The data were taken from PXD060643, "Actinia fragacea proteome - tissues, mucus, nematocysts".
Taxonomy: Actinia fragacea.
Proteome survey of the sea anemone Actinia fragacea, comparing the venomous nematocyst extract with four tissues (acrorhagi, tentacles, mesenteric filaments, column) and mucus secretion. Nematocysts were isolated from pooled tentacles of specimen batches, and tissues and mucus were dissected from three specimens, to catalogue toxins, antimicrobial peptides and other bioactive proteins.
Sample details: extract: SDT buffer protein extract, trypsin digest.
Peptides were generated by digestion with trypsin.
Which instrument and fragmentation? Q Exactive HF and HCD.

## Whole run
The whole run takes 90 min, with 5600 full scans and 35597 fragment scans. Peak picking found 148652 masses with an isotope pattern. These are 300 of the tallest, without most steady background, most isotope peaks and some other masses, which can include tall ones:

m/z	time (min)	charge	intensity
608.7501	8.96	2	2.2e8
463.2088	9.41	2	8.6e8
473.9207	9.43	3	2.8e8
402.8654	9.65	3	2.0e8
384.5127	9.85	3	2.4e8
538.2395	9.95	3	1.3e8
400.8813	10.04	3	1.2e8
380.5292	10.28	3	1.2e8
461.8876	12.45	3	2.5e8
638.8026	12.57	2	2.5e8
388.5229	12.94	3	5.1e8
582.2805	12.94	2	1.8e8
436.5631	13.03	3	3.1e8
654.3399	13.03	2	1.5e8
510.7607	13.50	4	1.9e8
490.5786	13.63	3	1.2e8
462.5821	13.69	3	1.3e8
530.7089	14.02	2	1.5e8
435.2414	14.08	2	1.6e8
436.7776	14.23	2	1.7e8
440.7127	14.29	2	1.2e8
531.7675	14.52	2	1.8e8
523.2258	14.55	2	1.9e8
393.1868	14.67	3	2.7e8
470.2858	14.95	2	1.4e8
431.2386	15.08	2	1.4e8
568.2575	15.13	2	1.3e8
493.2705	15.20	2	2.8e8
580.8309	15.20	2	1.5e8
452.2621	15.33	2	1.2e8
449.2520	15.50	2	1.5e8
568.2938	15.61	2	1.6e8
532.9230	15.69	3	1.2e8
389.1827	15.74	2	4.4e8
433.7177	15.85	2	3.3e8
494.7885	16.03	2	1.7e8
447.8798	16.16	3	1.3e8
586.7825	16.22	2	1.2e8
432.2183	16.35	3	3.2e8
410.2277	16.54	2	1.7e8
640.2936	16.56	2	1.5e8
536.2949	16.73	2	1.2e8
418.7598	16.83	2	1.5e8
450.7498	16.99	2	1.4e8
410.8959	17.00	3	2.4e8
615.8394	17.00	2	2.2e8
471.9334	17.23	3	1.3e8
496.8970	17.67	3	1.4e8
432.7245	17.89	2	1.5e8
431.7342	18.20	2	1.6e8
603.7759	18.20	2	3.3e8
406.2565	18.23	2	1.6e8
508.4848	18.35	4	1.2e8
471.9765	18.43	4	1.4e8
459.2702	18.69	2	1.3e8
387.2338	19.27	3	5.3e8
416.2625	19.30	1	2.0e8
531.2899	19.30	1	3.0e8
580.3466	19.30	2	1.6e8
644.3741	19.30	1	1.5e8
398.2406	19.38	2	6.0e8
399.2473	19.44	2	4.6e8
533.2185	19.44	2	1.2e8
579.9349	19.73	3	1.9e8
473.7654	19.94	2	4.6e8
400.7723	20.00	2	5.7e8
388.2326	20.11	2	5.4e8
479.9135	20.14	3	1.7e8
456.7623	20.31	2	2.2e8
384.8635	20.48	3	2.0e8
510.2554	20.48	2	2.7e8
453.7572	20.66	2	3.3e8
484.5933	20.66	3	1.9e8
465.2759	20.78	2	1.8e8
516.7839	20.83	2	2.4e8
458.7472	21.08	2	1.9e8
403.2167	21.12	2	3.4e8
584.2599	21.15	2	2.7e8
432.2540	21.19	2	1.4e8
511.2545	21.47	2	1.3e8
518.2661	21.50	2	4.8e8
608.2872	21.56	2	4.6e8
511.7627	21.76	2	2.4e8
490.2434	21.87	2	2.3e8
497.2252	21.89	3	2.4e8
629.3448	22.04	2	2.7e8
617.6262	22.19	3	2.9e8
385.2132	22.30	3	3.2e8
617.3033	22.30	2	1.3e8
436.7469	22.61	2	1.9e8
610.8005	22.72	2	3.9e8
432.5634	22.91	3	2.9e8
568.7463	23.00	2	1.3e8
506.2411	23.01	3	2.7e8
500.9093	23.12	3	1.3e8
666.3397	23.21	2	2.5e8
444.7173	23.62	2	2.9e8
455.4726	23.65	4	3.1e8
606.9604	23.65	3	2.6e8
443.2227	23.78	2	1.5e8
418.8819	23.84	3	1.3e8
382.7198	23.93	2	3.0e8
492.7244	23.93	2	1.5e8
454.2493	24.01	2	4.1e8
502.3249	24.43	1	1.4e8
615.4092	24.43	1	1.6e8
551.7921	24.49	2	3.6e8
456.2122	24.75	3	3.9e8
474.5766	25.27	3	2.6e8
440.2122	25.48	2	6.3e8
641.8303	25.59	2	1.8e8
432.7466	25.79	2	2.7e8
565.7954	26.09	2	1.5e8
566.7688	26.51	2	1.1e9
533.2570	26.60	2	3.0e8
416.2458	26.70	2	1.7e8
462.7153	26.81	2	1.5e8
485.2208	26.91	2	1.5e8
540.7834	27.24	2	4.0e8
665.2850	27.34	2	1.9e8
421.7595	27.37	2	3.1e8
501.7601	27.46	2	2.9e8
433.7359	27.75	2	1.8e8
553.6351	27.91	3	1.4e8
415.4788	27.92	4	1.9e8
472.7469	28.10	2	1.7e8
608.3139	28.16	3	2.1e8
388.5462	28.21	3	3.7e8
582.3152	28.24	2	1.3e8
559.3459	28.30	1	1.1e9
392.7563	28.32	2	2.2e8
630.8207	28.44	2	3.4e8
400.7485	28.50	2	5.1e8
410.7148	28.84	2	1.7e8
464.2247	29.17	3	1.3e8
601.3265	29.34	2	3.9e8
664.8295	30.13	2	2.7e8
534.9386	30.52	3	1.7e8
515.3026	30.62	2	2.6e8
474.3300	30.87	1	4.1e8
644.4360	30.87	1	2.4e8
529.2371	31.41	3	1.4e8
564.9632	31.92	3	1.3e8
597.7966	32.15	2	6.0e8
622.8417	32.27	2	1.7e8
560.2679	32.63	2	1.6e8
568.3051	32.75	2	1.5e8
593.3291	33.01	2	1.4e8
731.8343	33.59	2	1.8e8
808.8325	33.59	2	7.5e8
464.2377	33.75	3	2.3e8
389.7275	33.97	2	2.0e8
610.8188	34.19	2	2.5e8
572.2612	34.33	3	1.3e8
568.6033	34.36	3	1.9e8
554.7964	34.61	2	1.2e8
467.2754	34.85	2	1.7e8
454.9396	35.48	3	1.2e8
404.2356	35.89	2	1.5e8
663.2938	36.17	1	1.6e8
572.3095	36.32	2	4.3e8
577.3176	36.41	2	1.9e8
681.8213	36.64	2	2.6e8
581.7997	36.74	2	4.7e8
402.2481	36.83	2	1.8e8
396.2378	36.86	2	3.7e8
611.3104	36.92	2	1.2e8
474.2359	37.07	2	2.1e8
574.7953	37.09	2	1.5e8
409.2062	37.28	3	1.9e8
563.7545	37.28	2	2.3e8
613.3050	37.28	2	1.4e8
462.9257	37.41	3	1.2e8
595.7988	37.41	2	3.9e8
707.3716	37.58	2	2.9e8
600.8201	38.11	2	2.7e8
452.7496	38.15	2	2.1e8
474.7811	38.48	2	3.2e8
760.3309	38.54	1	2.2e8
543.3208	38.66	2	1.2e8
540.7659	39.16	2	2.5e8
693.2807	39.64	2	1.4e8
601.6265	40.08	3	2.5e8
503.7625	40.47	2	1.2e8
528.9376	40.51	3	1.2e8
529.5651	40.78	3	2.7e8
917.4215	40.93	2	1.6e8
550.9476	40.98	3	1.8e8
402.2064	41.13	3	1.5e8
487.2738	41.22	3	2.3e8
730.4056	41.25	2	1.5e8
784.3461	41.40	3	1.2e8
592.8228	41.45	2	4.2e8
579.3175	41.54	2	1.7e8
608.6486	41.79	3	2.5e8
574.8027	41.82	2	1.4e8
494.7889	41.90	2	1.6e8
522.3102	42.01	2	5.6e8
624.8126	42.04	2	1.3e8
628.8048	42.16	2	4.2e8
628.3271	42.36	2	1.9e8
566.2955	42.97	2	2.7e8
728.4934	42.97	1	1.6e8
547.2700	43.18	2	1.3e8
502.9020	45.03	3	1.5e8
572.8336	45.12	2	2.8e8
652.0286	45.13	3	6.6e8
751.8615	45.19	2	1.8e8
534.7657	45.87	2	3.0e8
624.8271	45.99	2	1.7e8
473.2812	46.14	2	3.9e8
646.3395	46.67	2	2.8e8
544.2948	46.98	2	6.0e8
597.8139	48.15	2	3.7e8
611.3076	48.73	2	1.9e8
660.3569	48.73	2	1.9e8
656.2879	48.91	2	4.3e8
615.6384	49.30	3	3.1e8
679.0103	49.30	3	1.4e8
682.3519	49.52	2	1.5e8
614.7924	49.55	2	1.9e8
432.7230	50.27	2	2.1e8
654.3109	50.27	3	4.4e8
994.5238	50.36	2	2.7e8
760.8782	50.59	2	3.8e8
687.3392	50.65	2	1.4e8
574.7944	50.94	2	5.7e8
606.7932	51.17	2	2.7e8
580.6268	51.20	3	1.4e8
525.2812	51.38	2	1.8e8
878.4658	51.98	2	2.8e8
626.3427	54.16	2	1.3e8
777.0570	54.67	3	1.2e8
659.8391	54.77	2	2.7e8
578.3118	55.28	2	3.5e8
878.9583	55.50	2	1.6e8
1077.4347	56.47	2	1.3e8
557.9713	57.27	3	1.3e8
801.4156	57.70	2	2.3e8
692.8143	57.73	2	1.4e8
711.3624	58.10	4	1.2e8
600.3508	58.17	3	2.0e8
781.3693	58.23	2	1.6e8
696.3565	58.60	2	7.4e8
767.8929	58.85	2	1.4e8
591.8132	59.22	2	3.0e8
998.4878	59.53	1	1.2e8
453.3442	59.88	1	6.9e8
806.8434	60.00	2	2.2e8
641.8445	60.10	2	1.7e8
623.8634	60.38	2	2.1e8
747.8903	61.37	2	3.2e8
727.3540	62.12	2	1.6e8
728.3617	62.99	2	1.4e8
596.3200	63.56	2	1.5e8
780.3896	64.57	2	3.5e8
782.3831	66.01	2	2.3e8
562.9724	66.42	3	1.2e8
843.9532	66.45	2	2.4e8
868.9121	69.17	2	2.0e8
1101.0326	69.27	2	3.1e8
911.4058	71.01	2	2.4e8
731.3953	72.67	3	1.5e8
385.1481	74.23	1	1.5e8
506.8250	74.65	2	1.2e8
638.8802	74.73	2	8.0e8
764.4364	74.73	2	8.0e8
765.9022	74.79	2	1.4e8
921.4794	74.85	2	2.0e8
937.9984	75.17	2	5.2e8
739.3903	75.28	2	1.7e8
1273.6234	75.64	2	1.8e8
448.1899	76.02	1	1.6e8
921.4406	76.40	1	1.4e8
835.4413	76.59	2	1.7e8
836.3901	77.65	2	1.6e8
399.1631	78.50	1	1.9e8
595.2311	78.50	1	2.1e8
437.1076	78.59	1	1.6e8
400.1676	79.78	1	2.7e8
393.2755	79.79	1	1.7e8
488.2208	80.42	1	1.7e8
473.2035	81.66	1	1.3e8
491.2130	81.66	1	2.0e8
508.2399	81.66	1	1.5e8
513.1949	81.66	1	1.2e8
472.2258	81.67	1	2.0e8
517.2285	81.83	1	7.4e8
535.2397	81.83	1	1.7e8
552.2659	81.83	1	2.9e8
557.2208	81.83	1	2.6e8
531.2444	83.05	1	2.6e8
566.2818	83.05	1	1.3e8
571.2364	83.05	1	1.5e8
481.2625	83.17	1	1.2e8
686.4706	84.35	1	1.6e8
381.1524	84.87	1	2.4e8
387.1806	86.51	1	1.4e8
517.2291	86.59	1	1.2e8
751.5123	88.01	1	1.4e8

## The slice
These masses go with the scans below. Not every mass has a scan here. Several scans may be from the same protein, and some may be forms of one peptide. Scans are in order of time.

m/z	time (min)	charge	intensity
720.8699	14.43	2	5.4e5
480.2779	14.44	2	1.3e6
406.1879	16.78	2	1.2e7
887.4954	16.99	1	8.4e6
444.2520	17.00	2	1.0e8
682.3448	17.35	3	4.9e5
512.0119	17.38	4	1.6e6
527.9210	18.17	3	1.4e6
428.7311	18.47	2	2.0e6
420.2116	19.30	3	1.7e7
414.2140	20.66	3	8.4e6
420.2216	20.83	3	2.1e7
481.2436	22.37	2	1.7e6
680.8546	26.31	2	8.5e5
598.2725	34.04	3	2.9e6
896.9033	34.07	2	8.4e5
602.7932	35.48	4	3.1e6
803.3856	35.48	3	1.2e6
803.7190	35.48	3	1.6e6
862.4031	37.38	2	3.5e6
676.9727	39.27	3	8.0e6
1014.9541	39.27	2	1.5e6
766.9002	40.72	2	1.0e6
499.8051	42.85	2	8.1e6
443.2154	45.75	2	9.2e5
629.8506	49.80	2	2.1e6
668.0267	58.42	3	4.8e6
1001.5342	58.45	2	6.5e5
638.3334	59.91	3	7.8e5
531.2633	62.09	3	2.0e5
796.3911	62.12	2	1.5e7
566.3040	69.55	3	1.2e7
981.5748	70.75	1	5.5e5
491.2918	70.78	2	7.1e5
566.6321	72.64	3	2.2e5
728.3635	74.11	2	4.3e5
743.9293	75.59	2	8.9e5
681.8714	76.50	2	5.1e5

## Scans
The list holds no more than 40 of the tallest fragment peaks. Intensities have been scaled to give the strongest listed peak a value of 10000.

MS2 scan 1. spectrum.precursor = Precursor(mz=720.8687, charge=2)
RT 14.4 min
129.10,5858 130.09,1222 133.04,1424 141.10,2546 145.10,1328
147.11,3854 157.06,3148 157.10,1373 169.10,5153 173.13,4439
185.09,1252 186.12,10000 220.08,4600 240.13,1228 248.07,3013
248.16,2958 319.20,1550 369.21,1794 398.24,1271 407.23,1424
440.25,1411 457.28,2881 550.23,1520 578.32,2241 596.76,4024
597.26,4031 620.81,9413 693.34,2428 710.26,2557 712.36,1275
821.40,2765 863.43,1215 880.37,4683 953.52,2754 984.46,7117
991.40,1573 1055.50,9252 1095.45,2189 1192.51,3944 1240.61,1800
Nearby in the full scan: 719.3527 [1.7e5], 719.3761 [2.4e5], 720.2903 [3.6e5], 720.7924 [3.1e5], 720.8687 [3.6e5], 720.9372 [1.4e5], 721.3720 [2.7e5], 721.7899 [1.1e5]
Fragment annotation: 129.10 y1-H2O, 130.09 y1-NH3, 147.11 y1, 173.13 a2, 248.16 y2, 319.20 y3, 369.21 b3-NH3, 440.25 b4-NH3, 457.28 b4, 578.32 y6, 620.81 y11^2, 693.34 y7, 712.36 prec-NH3^2, 821.40 y8, 863.43 b7, 984.46 y9, 1055.50 y10, 1240.61 y11
Suggested sequence: SLK[Carbamidomethyl]AYQDASTATK (prob. 0.90)

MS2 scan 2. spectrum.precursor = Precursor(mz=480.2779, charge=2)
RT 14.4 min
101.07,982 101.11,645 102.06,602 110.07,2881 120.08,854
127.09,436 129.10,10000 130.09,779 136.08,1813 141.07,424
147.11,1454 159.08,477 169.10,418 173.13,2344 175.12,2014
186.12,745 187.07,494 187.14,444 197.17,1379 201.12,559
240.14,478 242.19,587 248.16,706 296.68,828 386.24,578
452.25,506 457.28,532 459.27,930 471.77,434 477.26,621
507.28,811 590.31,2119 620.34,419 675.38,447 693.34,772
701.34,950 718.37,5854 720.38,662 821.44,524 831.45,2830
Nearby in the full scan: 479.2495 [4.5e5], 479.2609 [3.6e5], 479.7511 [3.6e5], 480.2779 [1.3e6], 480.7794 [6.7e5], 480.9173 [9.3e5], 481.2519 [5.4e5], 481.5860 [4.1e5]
Fragment annotation: 101.07 immonium Q, 101.11 a1, 175.12 y1, 242.19 b2, 459.27 y4, 471.77 prec-NH3^2, 590.31 y5, 701.34 y6-NH3, 718.37 y6, 831.45 y7
Suggested sequence: KIQMGNIR (prob. 0.95)

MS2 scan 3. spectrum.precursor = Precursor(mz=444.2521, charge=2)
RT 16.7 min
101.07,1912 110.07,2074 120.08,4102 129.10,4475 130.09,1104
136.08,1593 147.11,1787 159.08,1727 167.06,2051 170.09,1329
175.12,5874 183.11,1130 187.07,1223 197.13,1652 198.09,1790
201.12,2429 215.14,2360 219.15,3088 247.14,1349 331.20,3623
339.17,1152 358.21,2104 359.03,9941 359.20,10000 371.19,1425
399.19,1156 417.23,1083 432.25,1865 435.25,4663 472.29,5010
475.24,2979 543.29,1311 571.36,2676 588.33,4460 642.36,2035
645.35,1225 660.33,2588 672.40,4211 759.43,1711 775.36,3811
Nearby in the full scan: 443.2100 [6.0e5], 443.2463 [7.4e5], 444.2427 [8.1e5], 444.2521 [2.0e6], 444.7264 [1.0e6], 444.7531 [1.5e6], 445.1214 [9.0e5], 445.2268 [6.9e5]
Fragment annotation: 101.07 a1, 175.12 y1, 198.09 b2-H2O, 359.20 y3, 399.19 b4-NH3, 435.25 prec-H2O^2, 472.29 y4, 571.36 y5, 672.40 y6, 759.43 y7
Suggested sequence: QSTVIPSR (prob. 0.99)

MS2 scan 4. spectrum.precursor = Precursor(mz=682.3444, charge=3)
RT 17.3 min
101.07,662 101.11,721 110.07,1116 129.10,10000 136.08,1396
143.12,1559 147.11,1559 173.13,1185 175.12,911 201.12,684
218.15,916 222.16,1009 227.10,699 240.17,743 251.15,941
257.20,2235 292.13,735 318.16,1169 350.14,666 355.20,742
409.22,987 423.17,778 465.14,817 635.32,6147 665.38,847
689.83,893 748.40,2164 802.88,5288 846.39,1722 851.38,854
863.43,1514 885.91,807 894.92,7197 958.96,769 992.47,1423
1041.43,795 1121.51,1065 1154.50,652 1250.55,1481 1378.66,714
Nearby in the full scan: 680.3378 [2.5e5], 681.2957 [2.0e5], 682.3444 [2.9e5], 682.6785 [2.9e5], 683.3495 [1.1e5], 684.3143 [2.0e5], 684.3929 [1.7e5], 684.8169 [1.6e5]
Fragment annotation: 101.11 a1, 129.10 b2^2, 136.08 immonium Y, 175.12 y1, 227.10 PE internal, 240.17 b2-NH3, 257.20 b2, 318.16 y5^2, 355.20 PEK internal, 409.22 y3, 635.32 y5, 689.83 y11^2, 748.40 y6, 802.88 y13^2, 846.39 y14^2, 863.43 y7, 885.91 y15-H2O^2, 894.92 y15^2, 958.96 y16^2, 992.47 y8, 1121.51 y9, 1250.55 y10, 1378.66 y11
Suggested sequence: KKPSPEKEEEDLPEYAR (prob. 0.99)

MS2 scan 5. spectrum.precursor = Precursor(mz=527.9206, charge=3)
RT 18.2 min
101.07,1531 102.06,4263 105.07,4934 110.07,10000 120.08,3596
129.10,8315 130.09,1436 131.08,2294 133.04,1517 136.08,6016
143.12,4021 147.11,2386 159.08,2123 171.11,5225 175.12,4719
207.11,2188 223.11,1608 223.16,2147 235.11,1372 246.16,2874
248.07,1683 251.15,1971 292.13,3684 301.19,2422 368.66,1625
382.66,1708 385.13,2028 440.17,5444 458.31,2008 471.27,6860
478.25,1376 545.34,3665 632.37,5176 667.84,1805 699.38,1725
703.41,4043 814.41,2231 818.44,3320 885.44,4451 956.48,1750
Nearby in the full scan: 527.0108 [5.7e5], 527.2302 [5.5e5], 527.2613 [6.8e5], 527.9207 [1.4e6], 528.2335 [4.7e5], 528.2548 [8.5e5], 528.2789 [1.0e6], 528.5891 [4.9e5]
Fragment annotation: 102.06 immonium E, 110.07 immonium H, 133.04 immonium C(cam), 175.12 y1, 248.07 b2, 382.66 b6^2, 385.13 b3, 440.17 b7^2, 458.31 y4, 478.25 y9^2, 545.34 y5, 632.37 y6, 667.84 y12^2, 703.41 y7, 818.44 y8
Suggested sequence: SC[Carbamidomethyl]HIEHDASSGILR (prob. 0.99)

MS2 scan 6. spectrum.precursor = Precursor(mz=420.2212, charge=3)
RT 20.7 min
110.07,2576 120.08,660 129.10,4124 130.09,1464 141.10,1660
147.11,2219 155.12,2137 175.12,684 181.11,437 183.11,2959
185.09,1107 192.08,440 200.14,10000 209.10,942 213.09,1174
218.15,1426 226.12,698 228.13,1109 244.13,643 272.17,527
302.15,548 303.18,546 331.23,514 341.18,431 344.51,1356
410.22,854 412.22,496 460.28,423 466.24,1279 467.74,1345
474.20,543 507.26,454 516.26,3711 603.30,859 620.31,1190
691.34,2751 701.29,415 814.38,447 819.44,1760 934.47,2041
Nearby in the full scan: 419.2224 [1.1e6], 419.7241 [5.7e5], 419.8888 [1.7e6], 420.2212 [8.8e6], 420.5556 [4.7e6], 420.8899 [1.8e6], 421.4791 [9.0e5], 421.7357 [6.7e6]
Fragment annotation: 129.10 y1-H2O, 130.09 y1-NH3, 147.11 y1, 185.09 PD-CO internal, 200.14 a2, 213.09 PD internal, 218.15 y2, 228.13 b2, 244.13 DK internal, 331.23 y3, 341.18 PDK internal, 344.51 y9^3, 410.22 y7^2, 412.22 PDKA internal, 460.28 y4, 467.74 y8^2, 474.20 AC[Carbamidomethyl]EL internal, 507.26 y9-H2O^2, 516.26 y9^2, 620.31 y5, 691.34 y6, 701.29 PDKAC[Carbamidomethyl]E internal, 819.44 y7, 934.47 y8
Suggested sequence: NLPDKAC[Carbamidomethyl]ELAK (prob. 0.99)

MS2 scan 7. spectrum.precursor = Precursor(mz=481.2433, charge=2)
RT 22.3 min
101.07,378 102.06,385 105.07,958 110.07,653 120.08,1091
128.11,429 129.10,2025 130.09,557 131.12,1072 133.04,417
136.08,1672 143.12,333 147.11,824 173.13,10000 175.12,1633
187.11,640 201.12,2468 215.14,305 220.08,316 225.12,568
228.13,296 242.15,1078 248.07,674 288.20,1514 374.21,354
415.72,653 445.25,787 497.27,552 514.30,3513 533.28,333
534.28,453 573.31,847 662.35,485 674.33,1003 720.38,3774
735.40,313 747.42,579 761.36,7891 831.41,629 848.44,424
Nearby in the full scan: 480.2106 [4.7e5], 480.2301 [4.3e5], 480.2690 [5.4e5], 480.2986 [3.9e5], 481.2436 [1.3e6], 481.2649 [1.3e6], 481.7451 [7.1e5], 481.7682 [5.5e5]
Fragment annotation: 102.06 immonium E, 133.04 immonium C(cam), 173.13 a2, 175.12 y1, 201.12 b2, 220.08 SC[Carbamidomethyl]-CO internal, 248.07 SC[Carbamidomethyl] internal, 288.20 y2, 497.27 y4-NH3, 514.30 y4, 674.33 y5, 761.36 y6
Suggested sequence: SISC[Carbamidomethyl]PEIR (prob. 0.99)

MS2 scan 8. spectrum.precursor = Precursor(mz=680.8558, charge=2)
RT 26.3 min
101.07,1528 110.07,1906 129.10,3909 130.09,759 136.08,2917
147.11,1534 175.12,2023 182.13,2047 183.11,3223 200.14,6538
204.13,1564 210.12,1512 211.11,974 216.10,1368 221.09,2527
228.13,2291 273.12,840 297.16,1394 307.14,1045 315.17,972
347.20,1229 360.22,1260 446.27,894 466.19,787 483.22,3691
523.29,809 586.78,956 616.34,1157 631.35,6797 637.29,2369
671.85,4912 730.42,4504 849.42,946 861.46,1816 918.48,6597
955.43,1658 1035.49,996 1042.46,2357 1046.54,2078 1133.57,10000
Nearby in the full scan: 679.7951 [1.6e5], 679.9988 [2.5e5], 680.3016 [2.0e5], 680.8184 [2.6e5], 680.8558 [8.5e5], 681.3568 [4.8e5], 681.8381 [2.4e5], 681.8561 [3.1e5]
Fragment annotation: 101.07 a1, 175.12 y1, 200.14 a2, 210.12 b2-H2O, 211.11 b2-NH3, 216.10 SQ internal, 228.13 b2, 273.12 SQG internal, 297.16 b3-H2O, 315.17 b3, 347.20 y3, 446.27 y4, 483.22 b5-NH3, 631.35 y6, 671.85 prec-H2O^2, 730.42 y7, 861.46 y8, 918.48 y9, 1046.54 y10, 1133.57 y11
Suggested sequence: QVSQGMVGQVTAR (prob. 0.99)
Likely interfering peptide: YGVSSNC[Carbamidomethyl]AYGVGK [z=2] - 147.11 y1, 204.13 y2, 221.09 b2, 360.22 y4, 523.29 y5, 955.43 y9, 1042.46 y10

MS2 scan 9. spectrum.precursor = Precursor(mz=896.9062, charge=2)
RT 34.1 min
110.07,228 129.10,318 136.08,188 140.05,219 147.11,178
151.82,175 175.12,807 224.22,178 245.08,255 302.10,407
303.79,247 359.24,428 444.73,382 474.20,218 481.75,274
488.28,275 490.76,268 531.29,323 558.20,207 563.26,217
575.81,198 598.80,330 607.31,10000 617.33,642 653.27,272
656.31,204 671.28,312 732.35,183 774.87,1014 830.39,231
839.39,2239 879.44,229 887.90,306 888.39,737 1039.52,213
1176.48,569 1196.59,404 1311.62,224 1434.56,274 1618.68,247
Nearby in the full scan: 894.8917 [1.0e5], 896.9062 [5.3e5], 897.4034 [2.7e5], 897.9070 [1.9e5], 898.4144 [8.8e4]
Fragment annotation: 136.08 immonium Y, 175.12 y1, 245.08 b2, 302.10 b3, 359.24 y3, 444.73 y7^2, 488.28 y4, 598.80 y10-NH3^2, 607.31 y10^2, 617.33 y5, 656.31 y11-NH3^2, 732.35 y6, 774.87 y13^2, 830.39 y14-H2O^2, 839.39 y14^2, 887.90 prec-H2O^2, 888.39 prec-NH3^2, 1176.48 b10, 1196.59 y10-NH3, 1311.62 y11-NH3, 1434.56 b12, 1618.68 b14
Suggested sequence: DEGYDPVERDEEIAR (prob. 0.99)

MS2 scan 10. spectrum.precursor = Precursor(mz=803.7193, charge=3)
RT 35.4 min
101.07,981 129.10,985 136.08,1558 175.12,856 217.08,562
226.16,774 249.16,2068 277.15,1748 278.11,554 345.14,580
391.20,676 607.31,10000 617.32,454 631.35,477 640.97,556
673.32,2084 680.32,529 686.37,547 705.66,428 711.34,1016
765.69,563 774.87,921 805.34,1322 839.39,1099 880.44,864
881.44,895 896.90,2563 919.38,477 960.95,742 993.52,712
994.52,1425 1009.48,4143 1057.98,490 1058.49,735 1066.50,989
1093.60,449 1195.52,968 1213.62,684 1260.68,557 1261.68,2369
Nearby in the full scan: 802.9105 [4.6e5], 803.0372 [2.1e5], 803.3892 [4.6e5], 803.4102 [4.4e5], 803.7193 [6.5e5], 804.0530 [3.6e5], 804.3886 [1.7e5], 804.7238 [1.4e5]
Fragment annotation: 136.08 immonium Y, 175.12 y1, 226.16 PK internal, 249.16 a2, 277.15 b2, 278.11 YN internal, 391.20 b3, 607.31 y10^2, 617.32 y5, 673.32 y17^3, 711.34 y18^3, 765.69 y19^3, 774.87 y13^2, 839.39 y14^2, 896.90 y15^2, 1009.48 y17^2, 1057.98 y18-NH3^2, 1058.49 y18-NH3^2 M+1, 1066.50 y18^2, 1195.52 b10, 1213.62 y10
Suggested sequence: LYNPKDEGYDPVERDEEIAR selected as M+1 (prob. 0.90)

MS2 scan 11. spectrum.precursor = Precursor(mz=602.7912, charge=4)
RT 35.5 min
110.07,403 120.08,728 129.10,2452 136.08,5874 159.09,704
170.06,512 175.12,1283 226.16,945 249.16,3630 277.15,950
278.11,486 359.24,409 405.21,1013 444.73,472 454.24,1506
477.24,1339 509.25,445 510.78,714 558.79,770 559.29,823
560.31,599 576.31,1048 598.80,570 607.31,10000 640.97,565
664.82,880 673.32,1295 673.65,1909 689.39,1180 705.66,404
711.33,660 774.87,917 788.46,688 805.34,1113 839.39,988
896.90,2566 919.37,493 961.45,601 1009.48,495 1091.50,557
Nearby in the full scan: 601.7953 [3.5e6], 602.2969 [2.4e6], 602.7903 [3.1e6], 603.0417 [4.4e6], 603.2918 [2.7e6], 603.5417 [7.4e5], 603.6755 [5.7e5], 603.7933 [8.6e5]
Against scan 9, this peptide measures about 615.34 Da heavier. Recurring here: that scan's y1, y3, y7^2, y10^2, y13^2 and y14^2.
Fragment annotation: 136.08 immonium Y, 175.12 y1, 226.16 PK internal, 249.16 a2, 277.15 b2, 278.11 YN internal, 359.24 y3, 405.21 y10^3, 444.73 y7^2, 509.25 y8^2, 558.79 y9^2, 559.29 y9^2 M+1, 598.80 y10-NH3^2, 607.31 y10^2, 664.82 y11^2, 673.32 y17^3, 673.65 y17^3 M+1, 711.33 y18^3, 774.87 y13^2, 839.39 y14^2, 896.90 y15^2, 1009.48 y17^2
Suggested sequence: LYNPKDEGYDPVERDEEIAR (prob. 0.99)
Likely interfering peptide: LGKNEIHDIVLVGGSTR [z=3] - 477.24 y5, 576.31 y6, 689.39 y7, 788.46 y8

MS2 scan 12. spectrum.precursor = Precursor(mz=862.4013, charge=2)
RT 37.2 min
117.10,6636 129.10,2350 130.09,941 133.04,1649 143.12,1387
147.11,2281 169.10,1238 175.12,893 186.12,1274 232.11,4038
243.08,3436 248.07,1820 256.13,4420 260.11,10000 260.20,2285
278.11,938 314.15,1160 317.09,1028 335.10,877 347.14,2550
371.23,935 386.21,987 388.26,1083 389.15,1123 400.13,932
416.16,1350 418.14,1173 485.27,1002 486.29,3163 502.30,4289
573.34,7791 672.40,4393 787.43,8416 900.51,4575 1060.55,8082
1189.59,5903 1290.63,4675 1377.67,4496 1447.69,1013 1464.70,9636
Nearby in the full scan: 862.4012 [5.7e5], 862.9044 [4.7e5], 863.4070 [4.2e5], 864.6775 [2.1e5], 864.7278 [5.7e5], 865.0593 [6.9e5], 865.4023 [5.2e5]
Fragment annotation: 129.10 y1-H2O, 130.09 y1-NH3, 133.04 immonium C(cam), 147.11 y1, 232.11 a2, 248.07 C[Carbamidomethyl]S internal, 260.11 b2, 260.20 y2, 314.15 ANQ internal, 317.09 C[Carbamidomethyl]SS-H2O internal, 335.10 C[Carbamidomethyl]SS internal, 347.14 b3, 371.23 y3-NH3, 388.26 y3, 389.15 C[Carbamidomethyl]ID internal, 416.16 b4-H2O, 485.27 y4-NH3, 502.30 y4, 573.34 y5, 672.40 y6, 787.43 y7, 900.51 y8, 1060.55 y9, 1189.59 y10, 1290.63 y11, 1377.67 y12, 1464.70 y13
Suggested sequence: VC[Carbamidomethyl]SSTEC[Carbamidomethyl]IDVANQIK (prob. 0.99)

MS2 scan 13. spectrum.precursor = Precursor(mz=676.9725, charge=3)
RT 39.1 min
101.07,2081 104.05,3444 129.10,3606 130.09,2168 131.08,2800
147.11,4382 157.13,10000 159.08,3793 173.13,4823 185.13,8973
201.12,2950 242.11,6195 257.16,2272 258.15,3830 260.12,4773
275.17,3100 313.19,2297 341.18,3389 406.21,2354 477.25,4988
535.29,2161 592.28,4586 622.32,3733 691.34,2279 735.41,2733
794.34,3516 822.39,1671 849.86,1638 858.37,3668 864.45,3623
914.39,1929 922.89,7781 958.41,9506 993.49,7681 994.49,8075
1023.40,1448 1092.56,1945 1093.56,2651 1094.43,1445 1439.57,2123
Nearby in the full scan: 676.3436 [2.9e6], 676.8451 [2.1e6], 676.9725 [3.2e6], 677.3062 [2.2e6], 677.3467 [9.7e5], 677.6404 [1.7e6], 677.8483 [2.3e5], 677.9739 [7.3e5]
Fragment annotation: 101.07 immonium Q, 104.05 immonium M, 129.10 y1-H2O, 130.09 y1-NH3, 147.11 y1, 157.13 a2, 185.13 b2, 257.16 y2-H2O, 258.15 y2-NH3, 275.17 y2, 406.21 y3, 477.25 y4, 592.28 y5, 691.34 y6, 794.34 y13^2, 822.39 y7, 849.86 y14-NH3^2, 858.37 y14^2, 914.39 y15-NH3^2, 922.89 y15^2, 958.41 y16^2
Suggested sequence: IAEQSERYDDMVDAMQK (prob. 0.99)

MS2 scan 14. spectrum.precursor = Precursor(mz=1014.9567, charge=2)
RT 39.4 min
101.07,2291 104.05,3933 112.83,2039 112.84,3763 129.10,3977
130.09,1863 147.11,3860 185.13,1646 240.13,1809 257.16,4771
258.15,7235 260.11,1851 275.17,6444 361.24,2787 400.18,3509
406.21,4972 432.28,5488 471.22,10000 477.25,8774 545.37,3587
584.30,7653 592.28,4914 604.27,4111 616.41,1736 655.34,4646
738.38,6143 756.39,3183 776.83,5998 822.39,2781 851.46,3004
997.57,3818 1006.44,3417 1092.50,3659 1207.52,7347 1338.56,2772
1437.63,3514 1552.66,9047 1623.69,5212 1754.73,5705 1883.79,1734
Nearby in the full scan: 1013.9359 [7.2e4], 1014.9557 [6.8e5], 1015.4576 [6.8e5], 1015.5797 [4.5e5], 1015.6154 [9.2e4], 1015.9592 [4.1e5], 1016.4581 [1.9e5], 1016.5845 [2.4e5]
The same neutral mass as scan 13, in a different charge state and at about the same time. Shared peaks include scan 13's b2, y1, y2, y3, y4, y5 and y7.
Fragment annotation: 101.07 immonium Q, 104.05 immonium M, 129.10 y1-H2O, 130.09 y1-NH3, 147.11 y1, 185.13 b2, 257.16 y2-H2O, 258.15 y2-NH3, 260.11 MQ internal, 275.17 y2, 406.21 y3, 477.25 y4, 592.28 y5, 604.27 b10^2, 776.83 b13^2, 822.39 y7, 1006.44 prec-NH3^2, 1092.50 b9, 1207.52 b10, 1338.56 b11, 1437.63 b12, 1552.66 b13, 1623.69 b14, 1754.73 b15
Suggested sequence: IAEQSERYDDMVDAMQK (prob. 0.99)

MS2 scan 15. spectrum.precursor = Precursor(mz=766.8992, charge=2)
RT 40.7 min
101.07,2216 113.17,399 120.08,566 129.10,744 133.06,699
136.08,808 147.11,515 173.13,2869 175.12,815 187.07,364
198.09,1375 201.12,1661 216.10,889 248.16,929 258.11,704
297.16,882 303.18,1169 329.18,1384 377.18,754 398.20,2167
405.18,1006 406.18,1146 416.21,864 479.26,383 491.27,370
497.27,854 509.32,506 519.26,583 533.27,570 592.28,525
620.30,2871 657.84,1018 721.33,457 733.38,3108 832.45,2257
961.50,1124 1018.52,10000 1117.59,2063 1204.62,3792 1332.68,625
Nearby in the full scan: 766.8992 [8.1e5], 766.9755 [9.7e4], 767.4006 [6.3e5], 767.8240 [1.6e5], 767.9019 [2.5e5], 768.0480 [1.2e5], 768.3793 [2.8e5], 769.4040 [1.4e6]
Fragment annotation: 101.07 immonium Q, 173.13 a2, 175.12 y1, 187.07 GE internal, 198.09 QS-H2O internal, 201.12 b2, 216.10 QS internal, 258.11 EQ internal, 303.18 y2, 329.18 b3, 398.20 b4-H2O, 416.21 b4, 497.27 b5-H2O, 533.27 y4, 620.30 y5, 657.84 y12-H2O^2, 733.38 y6, 832.45 y7, 961.50 y8, 1018.52 y9, 1117.59 y10, 1204.62 y11, 1332.68 y12
Suggested sequence: SIQSVGEVISTEQR (prob. 0.99)

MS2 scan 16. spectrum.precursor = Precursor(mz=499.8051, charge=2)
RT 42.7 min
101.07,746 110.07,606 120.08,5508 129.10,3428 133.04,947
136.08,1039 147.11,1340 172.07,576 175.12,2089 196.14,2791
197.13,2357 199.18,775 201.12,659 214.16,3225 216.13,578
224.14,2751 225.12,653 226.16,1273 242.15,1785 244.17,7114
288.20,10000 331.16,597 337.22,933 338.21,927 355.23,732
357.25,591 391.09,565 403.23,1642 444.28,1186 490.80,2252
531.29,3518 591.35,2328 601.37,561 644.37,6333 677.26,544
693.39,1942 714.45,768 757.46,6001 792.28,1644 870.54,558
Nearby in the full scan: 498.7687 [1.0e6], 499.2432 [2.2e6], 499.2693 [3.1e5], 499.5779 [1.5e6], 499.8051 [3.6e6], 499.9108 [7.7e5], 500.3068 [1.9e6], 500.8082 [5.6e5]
Fragment annotation: 101.07 a1, 175.12 y1, 214.16 a2, 224.14 b2-H2O, 225.12 b2-NH3, 242.15 b2, 288.20 y2, 337.22 b3-H2O, 338.21 b3-NH3, 355.23 b3, 403.23 y3, 490.80 prec-H2O^2, 531.29 y4, 644.37 y5, 693.39 b6-H2O, 757.46 y6, 870.54 y7
Suggested sequence: QLILQDIR (prob. 0.99)

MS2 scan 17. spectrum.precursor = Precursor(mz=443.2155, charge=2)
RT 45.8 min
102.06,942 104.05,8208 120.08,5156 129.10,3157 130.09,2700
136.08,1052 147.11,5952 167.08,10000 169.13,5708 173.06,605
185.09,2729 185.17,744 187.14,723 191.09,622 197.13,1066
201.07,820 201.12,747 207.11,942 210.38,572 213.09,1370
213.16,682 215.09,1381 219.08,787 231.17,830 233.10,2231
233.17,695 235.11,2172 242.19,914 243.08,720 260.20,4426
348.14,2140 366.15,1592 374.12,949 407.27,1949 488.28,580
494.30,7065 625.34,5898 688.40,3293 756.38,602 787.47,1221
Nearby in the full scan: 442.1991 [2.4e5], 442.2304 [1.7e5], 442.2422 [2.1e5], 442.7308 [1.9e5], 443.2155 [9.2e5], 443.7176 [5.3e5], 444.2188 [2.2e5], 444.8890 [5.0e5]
Fragment annotation: 102.06 a1, 104.05 immonium M, 120.08 immonium F, 129.10 y1-H2O, 130.09 y1-NH3, 147.11 y1, 191.09 MS-CO internal, 201.07 MS-H2O internal, 207.11 SF-CO internal, 219.08 MS internal, 233.10 a2, 235.11 SF internal, 242.19 y2-H2O, 243.08 b2-H2O, 260.20 y2, 348.14 MSF-H2O internal, 366.15 MSF internal, 374.12 b3-H2O, 407.27 y3, 494.30 y4, 625.34 y5, 756.38 y6
Suggested sequence: EMMSFLK (prob. 0.99)

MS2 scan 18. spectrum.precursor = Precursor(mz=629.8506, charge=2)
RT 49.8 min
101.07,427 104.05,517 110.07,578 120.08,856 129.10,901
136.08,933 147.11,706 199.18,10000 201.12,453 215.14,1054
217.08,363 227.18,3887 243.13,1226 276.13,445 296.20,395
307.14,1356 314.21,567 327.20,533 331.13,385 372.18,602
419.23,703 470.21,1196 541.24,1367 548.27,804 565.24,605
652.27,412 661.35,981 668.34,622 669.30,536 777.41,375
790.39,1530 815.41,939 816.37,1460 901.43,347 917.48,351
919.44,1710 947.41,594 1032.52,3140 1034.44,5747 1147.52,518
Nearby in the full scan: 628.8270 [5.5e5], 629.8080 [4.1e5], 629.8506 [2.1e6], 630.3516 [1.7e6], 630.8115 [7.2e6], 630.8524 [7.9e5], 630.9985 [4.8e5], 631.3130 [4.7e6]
Fragment annotation: 129.10 y1-H2O, 147.11 y1, 199.18 a2, 215.14 LE-CO internal, 227.18 b2, 243.13 LE internal, 372.18 LEE internal, 419.23 y4, 548.27 y5, 661.35 y6, 790.39 y7, 901.43 y8-H2O, 919.44 y8, 1032.52 y9
Suggested sequence: LILEEIENTGK (prob. 0.99)

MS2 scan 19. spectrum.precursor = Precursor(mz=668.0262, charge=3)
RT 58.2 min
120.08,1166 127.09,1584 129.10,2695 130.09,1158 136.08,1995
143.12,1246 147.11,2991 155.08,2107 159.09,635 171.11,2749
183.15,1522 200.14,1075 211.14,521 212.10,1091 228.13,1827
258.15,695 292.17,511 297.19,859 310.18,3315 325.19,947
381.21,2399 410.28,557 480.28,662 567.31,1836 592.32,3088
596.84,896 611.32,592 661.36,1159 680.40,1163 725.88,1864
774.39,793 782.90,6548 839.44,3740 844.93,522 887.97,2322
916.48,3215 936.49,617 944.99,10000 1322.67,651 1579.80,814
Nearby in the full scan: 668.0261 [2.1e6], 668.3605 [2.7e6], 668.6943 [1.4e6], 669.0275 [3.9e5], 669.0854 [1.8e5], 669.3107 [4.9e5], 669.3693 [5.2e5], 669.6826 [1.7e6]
Fragment annotation: 127.09 GP-CO internal, 129.10 y1-H2O, 130.09 y1-NH3, 136.08 immonium Y, 143.12 a2, 147.11 y1, 155.08 GP internal, 171.11 b2, 183.15 PL-CO internal, 200.14 a3, 211.14 PL internal, 212.10 GGP internal, 228.13 b3, 258.15 SVA internal, 292.17 y2-H2O, 297.19 a4, 310.18 y2, 325.19 b4, 381.21 y3, 480.28 y4, 567.31 y5, 592.32 y15^3, 596.84 y10^2, 611.32 y16^3, 661.36 y11^2, 680.40 y6, 725.88 y12^2, 774.39 y13-NH3^2, 782.90 y13^2, 839.44 y14^2, 887.97 y15^2, 916.48 y16^2, 936.49 y17-NH3^2, 944.99 y17^2, 1322.67 b12
Suggested sequence: LGGPLNEEERNLLSVAYK (prob. 0.99)

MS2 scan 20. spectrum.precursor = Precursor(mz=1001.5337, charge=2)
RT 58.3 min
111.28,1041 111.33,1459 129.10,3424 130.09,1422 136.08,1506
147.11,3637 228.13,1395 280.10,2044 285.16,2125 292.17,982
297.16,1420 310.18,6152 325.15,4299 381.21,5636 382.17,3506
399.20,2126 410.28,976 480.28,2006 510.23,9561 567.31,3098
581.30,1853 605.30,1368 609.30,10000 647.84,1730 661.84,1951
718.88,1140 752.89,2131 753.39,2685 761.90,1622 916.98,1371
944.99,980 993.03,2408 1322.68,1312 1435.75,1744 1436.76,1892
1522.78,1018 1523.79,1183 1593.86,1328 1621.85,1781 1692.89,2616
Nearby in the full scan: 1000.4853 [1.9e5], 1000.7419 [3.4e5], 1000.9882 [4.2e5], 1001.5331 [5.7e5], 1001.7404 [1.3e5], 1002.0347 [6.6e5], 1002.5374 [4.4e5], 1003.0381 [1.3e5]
Same neutral mass as scan 19, in a different charge state and at about the same time. Recurring here: scan 19's b3, b12, y1, y2, y3, y4, y5 and y17^2.
Fragment annotation: 129.10 y1-H2O, 130.09 y1-NH3, 136.08 immonium Y, 147.11 y1, 228.13 b3, 292.17 y2-H2O, 310.18 y2, 381.21 y3, 480.28 y4, 567.31 y5, 605.30 b11^2, 661.84 b12^2, 752.89 b14-H2O^2, 753.39 b14-H2O^2 M+1, 761.90 b14^2, 944.99 y17^2, 993.03 prec-NH3^2, 1322.68 b12, 1435.75 b13, 1436.76 b13 M+1, 1522.78 b14, 1523.79 b14 M+1, 1593.86 a15, 1621.85 b15, 1692.89 b16
Suggested sequence: LGGPLNEEERNLLSVAYK (prob. 0.99)

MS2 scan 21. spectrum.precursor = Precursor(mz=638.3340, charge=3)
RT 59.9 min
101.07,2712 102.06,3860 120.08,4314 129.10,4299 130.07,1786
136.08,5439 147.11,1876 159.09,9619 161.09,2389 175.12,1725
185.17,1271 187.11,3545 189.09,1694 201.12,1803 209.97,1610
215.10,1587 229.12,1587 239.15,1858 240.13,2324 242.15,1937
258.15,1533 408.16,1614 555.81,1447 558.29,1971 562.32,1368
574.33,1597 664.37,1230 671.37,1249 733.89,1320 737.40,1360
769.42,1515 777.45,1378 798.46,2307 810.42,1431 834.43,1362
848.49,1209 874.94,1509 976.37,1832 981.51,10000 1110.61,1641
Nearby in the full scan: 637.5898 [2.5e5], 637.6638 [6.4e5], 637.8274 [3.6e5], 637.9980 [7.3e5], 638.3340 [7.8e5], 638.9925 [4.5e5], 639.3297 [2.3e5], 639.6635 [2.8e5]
Fragment annotation: 101.07 immonium Q, 120.08 immonium F, 136.08 immonium Y, 159.09 immonium W, 161.09 a2, 175.12 y1, 189.09 b2, 240.13 SGL-H2O internal, 242.15 GLA internal, 258.15 SGL internal, 574.33 y6, 737.40 y7, 981.51 y9
Suggested sequence: TSWADLQKPFYSGLAAR selected as M+2 (prob. 0.85); or something unlisted (prob. 0.15)

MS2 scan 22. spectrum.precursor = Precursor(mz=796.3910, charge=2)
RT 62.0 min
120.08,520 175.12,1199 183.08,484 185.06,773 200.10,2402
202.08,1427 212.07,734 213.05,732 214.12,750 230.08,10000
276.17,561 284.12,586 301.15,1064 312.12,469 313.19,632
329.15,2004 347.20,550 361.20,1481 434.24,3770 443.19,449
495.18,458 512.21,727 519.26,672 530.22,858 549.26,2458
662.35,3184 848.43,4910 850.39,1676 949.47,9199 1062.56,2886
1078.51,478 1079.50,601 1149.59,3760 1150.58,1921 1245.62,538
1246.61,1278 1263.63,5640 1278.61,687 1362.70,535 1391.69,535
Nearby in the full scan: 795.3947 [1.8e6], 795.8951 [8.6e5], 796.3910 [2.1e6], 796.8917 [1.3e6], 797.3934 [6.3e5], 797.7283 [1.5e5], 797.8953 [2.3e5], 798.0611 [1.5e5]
Fragment annotation: 202.08 a2, 212.07 b2-H2O, 213.05 b2-NH3, 214.12 NV internal, 230.08 b2, 301.15 a3, 312.12 b3-NH3, 329.15 b3, 434.24 y4, 443.19 b4, 512.21 b5-H2O, 530.22 b5, 549.26 y5, 662.35 y6, 848.43 y7, 949.47 y8, 1062.56 y9, 1149.59 y10, 1245.62 y11-H2O, 1246.61 y11-NH3, 1263.63 y11, 1362.70 y12
Suggested sequence: DNVNSLTWLDDATK (prob. 0.90)

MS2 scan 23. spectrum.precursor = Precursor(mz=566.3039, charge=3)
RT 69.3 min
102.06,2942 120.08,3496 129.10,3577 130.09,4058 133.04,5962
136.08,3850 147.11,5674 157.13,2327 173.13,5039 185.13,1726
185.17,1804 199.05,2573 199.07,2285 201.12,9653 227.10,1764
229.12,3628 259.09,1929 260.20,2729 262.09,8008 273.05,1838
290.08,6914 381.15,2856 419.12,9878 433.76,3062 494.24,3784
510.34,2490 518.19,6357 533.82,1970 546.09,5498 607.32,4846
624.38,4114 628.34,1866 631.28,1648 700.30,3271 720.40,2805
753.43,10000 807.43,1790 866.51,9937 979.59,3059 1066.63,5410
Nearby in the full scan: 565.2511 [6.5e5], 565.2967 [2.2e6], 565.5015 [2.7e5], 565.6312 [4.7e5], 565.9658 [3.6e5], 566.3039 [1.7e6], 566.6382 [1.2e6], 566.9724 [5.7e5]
Fragment annotation: 102.06 immonium E, 129.10 y1-H2O, 130.09 y1-NH3, 133.04 a1, 147.11 y1, 173.13 LS-CO internal, 201.12 LS internal, 229.12 EV internal, 259.09 EE internal, 260.20 y2, 262.09 a2, 290.08 b2, 381.15 ENH internal, 419.12 b3, 433.76 y7^2, 494.24 LENH internal, 510.34 y4, 518.19 b4, 533.82 y9^2, 624.38 y5, 631.28 b5, 700.30 b6-H2O, 753.43 y6, 866.51 y7, 979.59 y8, 1066.63 y9
Suggested sequence: C[Carbamidomethyl]EEVLSLLENHLLK (prob. 0.99)

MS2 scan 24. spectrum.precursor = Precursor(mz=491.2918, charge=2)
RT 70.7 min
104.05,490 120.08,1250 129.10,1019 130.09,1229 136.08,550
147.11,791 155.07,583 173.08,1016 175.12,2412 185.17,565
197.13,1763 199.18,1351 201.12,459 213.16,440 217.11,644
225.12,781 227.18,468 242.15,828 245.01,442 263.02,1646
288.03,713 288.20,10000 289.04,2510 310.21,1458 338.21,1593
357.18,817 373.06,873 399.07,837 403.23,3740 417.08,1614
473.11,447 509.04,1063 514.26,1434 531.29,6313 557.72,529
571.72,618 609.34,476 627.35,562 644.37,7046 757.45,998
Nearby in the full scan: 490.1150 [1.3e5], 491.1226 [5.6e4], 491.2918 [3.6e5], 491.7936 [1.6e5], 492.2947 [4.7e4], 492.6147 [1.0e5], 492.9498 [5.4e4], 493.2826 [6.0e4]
Compared with scan 16, this peptide measures about 17.03 Da lighter. The peaks in common include scan 16's y1, y2, y3, y4, y5 and y6. Shifted by that mass: that scan's b2 to 225.12, b3 to 338.21.
Fragment annotation: 175.12 y1, 197.13 a2, 199.18 LI-CO internal, 225.12 b2, 227.18 LI internal, 242.15 LQ internal, 288.20 y2, 310.21 a3, 338.21 b3, 357.18 LQD internal, 403.23 y3, 514.26 y4-NH3, 531.29 y4, 627.35 y5-NH3, 644.37 y5, 757.45 y6
Suggested sequence: [Gln->pyro-Glu]-QLILQDIR (prob. 0.99)

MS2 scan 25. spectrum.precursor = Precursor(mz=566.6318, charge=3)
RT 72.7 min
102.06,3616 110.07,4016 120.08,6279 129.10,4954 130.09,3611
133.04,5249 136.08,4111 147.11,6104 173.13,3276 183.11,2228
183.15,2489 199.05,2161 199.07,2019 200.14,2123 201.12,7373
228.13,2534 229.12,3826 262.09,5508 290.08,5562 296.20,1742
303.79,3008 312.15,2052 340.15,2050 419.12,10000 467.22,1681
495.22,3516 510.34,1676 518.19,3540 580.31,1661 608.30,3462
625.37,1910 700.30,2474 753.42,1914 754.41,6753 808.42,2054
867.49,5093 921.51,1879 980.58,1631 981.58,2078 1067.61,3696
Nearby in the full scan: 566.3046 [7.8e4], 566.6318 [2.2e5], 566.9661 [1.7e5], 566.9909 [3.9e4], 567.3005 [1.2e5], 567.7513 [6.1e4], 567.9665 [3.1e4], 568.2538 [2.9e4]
Against scan 23, the neutral mass is about 0.98 Da heavier. The peaks in common include that scan's b2, b3, b4, y1 and y4. Moved by the same mass: scan 23's y5 to 625.37, y6 to 754.41, y7 to 867.49, y8 to 980.58, y9 to 1067.61.
Fragment annotation: 102.06 immonium E, 110.07 immonium H, 129.10 y1-H2O, 130.09 y1-NH3, 133.04 a1, 147.11 y1, 173.13 LS-CO internal, 183.11 LS-H2O internal, 201.12 LS internal, 229.12 EV internal, 262.09 a2, 290.08 b2, 419.12 b3, 495.22 LEN[Deamidated]H internal, 510.34 y4, 518.19 b4, 625.37 y5, 700.30 b6-H2O, 754.41 y6, 867.49 y7, 980.58 y8, 1067.61 y9
Suggested sequence: C[Carbamidomethyl]EEVLSLLEN[Deamidated]HLLK (prob. 0.99)

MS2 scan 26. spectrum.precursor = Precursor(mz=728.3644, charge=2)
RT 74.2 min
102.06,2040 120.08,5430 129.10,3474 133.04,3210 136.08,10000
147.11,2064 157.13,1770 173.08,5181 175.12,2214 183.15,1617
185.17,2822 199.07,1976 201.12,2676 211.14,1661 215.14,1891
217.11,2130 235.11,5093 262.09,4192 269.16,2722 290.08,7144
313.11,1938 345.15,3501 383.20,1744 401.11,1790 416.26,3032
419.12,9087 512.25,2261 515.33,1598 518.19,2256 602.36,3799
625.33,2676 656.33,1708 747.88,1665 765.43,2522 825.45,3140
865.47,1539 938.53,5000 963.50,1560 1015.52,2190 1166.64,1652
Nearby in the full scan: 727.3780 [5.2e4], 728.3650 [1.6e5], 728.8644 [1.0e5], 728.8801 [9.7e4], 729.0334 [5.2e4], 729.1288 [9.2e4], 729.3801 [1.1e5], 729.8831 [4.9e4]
Against scan 23, this peptide measures about 241.18 Da lighter. Recurring here: scan 23's b2, b3 and b4. Moved by the same mass: that scan's y4 to 269.16 (y2 here), y5 to 383.20 (y3 here), y6 to 512.25 (y4 here), y7 to 625.33 (y5 here), y9 to 825.45 (y7 here).
Fragment annotation: 102.06 immonium E, 133.04 a1, 262.09 a2, 269.16 y2, 290.08 b2, 383.20 y3, 401.11 b3-H2O, 419.12 b3, 512.25 y4, 518.19 b4, 625.33 y5, 825.45 y7, 938.53 y8, 1166.64 y10
Suggested sequence: C[Carbamidomethyl]EEVLSLLENHL (prob. 0.99)

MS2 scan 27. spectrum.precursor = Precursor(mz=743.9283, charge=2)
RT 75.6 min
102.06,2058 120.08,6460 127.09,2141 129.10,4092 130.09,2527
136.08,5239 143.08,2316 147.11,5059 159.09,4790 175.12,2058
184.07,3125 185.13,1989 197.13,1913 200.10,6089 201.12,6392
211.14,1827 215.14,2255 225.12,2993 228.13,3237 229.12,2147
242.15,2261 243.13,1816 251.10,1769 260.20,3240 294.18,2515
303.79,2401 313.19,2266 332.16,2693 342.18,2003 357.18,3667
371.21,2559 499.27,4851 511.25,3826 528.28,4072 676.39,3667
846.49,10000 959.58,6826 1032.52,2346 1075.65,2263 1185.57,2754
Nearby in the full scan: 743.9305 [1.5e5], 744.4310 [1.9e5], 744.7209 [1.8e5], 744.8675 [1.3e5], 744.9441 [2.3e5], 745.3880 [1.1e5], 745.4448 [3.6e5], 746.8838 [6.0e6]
Fragment annotation: nothing assigned
Suggested sequence: not identified

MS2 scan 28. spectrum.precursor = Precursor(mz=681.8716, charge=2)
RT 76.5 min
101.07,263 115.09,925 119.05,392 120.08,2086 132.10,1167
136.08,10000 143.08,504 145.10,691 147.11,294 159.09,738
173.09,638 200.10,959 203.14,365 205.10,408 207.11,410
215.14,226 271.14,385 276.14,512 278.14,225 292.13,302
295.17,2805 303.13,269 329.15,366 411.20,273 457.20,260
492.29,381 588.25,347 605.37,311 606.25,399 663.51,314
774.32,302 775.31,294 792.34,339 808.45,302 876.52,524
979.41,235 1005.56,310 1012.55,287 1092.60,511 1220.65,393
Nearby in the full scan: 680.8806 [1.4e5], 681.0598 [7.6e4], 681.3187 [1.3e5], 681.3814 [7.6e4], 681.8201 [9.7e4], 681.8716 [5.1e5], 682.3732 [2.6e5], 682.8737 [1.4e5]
Fragment annotation: nothing assigned
Suggested sequence: no confident match

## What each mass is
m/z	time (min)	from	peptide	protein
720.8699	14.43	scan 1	SLK[Carbamidomethyl]AYQDASTATK	14-3-3-like protein 2 (A0A6P8IGQ7)
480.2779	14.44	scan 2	KIQMGNIR	Endothelin-converting enzyme 1-like (A0A6P8ICM8)
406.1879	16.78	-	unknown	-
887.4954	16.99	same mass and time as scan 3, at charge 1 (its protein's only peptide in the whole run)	QSTVIPSR	pyridoxal 5'-phosphate synthase (A0A6P8IVC3) (rests on one peptide)
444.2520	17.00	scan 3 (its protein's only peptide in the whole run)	QSTVIPSR	pyridoxal 5'-phosphate synthase (A0A6P8IVC3) (rests on one peptide)
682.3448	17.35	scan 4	KKPSPEKEEEDLPEYAR	Nucleobindin-2-like (A0A6P8IEY0)
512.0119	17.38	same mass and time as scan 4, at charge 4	KKPSPEKEEEDLPEYAR	Nucleobindin-2-like (A0A6P8IEY0)
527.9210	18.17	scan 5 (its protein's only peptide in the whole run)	SC[Carbamidomethyl]HIEHDASSGILR	Uncharacterized protein LOC116299586 isoform X1 (A0A6P8I7W5) (rests on one peptide)
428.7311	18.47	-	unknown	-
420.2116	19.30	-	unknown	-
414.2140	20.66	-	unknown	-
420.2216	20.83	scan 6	NLPDKAC[Carbamidomethyl]ELAK	14-3-3-like protein 2 (A0A6P8IGQ7)
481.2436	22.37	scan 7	SISC[Carbamidomethyl]PEIR	Uncharacterized protein LOC116299310 (A0A6P8I742)
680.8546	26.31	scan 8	QVSQGMVGQVTAR	RuvB-like helicase (A0A6P8H128)
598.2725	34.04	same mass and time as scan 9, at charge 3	DEGYDPVERDEEIAR	Nucleobindin-2-like (A0A6P8IEY0)
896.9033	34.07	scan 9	DEGYDPVERDEEIAR	Nucleobindin-2-like (A0A6P8IEY0)
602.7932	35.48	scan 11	LYNPKDEGYDPVERDEEIAR	Nucleobindin-2-like (A0A6P8IEY0)
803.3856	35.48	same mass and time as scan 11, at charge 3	LYNPKDEGYDPVERDEEIAR	Nucleobindin-2-like (A0A6P8IEY0)
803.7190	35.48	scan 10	LYNPKDEGYDPVERDEEIAR selected as M+1	Nucleobindin-2-like (A0A6P8IEY0)
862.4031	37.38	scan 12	VC[Carbamidomethyl]SSTEC[Carbamidomethyl]IDVANQIK	Endothelin-converting enzyme 1-like (A0A6P8ICM8)
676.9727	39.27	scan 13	IAEQSERYDDMVDAMQK	14-3-3-like protein 2 (A0A6P8IGQ7)
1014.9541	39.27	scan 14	IAEQSERYDDMVDAMQK	14-3-3-like protein 2 (A0A6P8IGQ7)
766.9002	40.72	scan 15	SIQSVGEVISTEQR	phenylalanine--tRNA ligase (A0A6P8HDA5)
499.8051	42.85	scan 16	QLILQDIR	Endothelin-converting enzyme 1-like (A0A6P8ICM8)
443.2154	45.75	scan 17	EMMSFLK	Uncharacterized protein LOC116299310 (A0A6P8I742)
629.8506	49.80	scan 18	LILEEIENTGK	phenylalanine--tRNA ligase (A0A6P8HDA5)
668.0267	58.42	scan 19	LGGPLNEEERNLLSVAYK	14-3-3-like protein 2 (A0A6P8IGQ7)
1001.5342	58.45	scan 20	LGGPLNEEERNLLSVAYK	14-3-3-like protein 2 (A0A6P8IGQ7)
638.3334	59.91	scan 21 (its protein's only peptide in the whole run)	TSWADLQKPFYSGLAAR selected as M+2	Uncharacterized protein LOC116304268 (A0A6P8IUI2) (rests on one peptide)
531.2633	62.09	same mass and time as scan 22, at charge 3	DNVNSLTWLDDATK	Endothelin-converting enzyme 1-like (A0A6P8ICM8)
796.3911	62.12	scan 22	DNVNSLTWLDDATK	Endothelin-converting enzyme 1-like (A0A6P8ICM8)
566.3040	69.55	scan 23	C[Carbamidomethyl]EEVLSLLENHLLK	14-3-3-like protein 2 (A0A6P8IGQ7)
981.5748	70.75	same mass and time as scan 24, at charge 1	[Gln->pyro-Glu]-QLILQDIR	Endothelin-converting enzyme 1-like (A0A6P8ICM8)
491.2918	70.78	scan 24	[Gln->pyro-Glu]-QLILQDIR	Endothelin-converting enzyme 1-like (A0A6P8ICM8)
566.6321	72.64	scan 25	C[Carbamidomethyl]EEVLSLLEN[Deamidated]HLLK	14-3-3-like protein 2 (A0A6P8IGQ7)
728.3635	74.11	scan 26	C[Carbamidomethyl]EEVLSLLENHL	14-3-3-like protein 2 (A0A6P8IGQ7)
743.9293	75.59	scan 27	unknown	-
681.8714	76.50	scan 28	unknown	-

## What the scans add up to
- Scans 1, 6, 13, 14, 19, 20, 23, 25 and 26: 6 peptides of 14-3-3-like protein 2 (LOC116301142, A0A6P8IGQ7, Actinia tenebrosa). These scans cover residues 14-30, 34-51, 96-109, 153-165 and 190-200 of its 249 residues.
- Scans 2, 12, 16, 22 and 24: 4 peptides of Endothelin-converting enzyme 1-like (LOC116299028, A0A6P8ICM8, Actinia tenebrosa). These scans cover residues 74-88, 139-146, 429-442 and 498-505 of its 736 residues.
- Scans 4, 9, 10 and 11: 3 peptides of Nucleobindin-2-like (LOC116300255, A0A6P8IEY0, Actinia tenebrosa). These scans cover residues 28-44 and 262-281 of its 373 residues.
- Scans 7 and 17: 2 peptides of Uncharacterized protein LOC116299310 (LOC116299310, A0A6P8I742, Actinia tenebrosa). These scans cover residues 28-34 and 142-149 of its 184 residues.
- Scans 15 and 18: 2 peptides of phenylalanine--tRNA ligase (LOC116287962, A0A6P8HDA5, Actinia tenebrosa). These scans cover residues 12-22 and 45-58 of its 502 residues.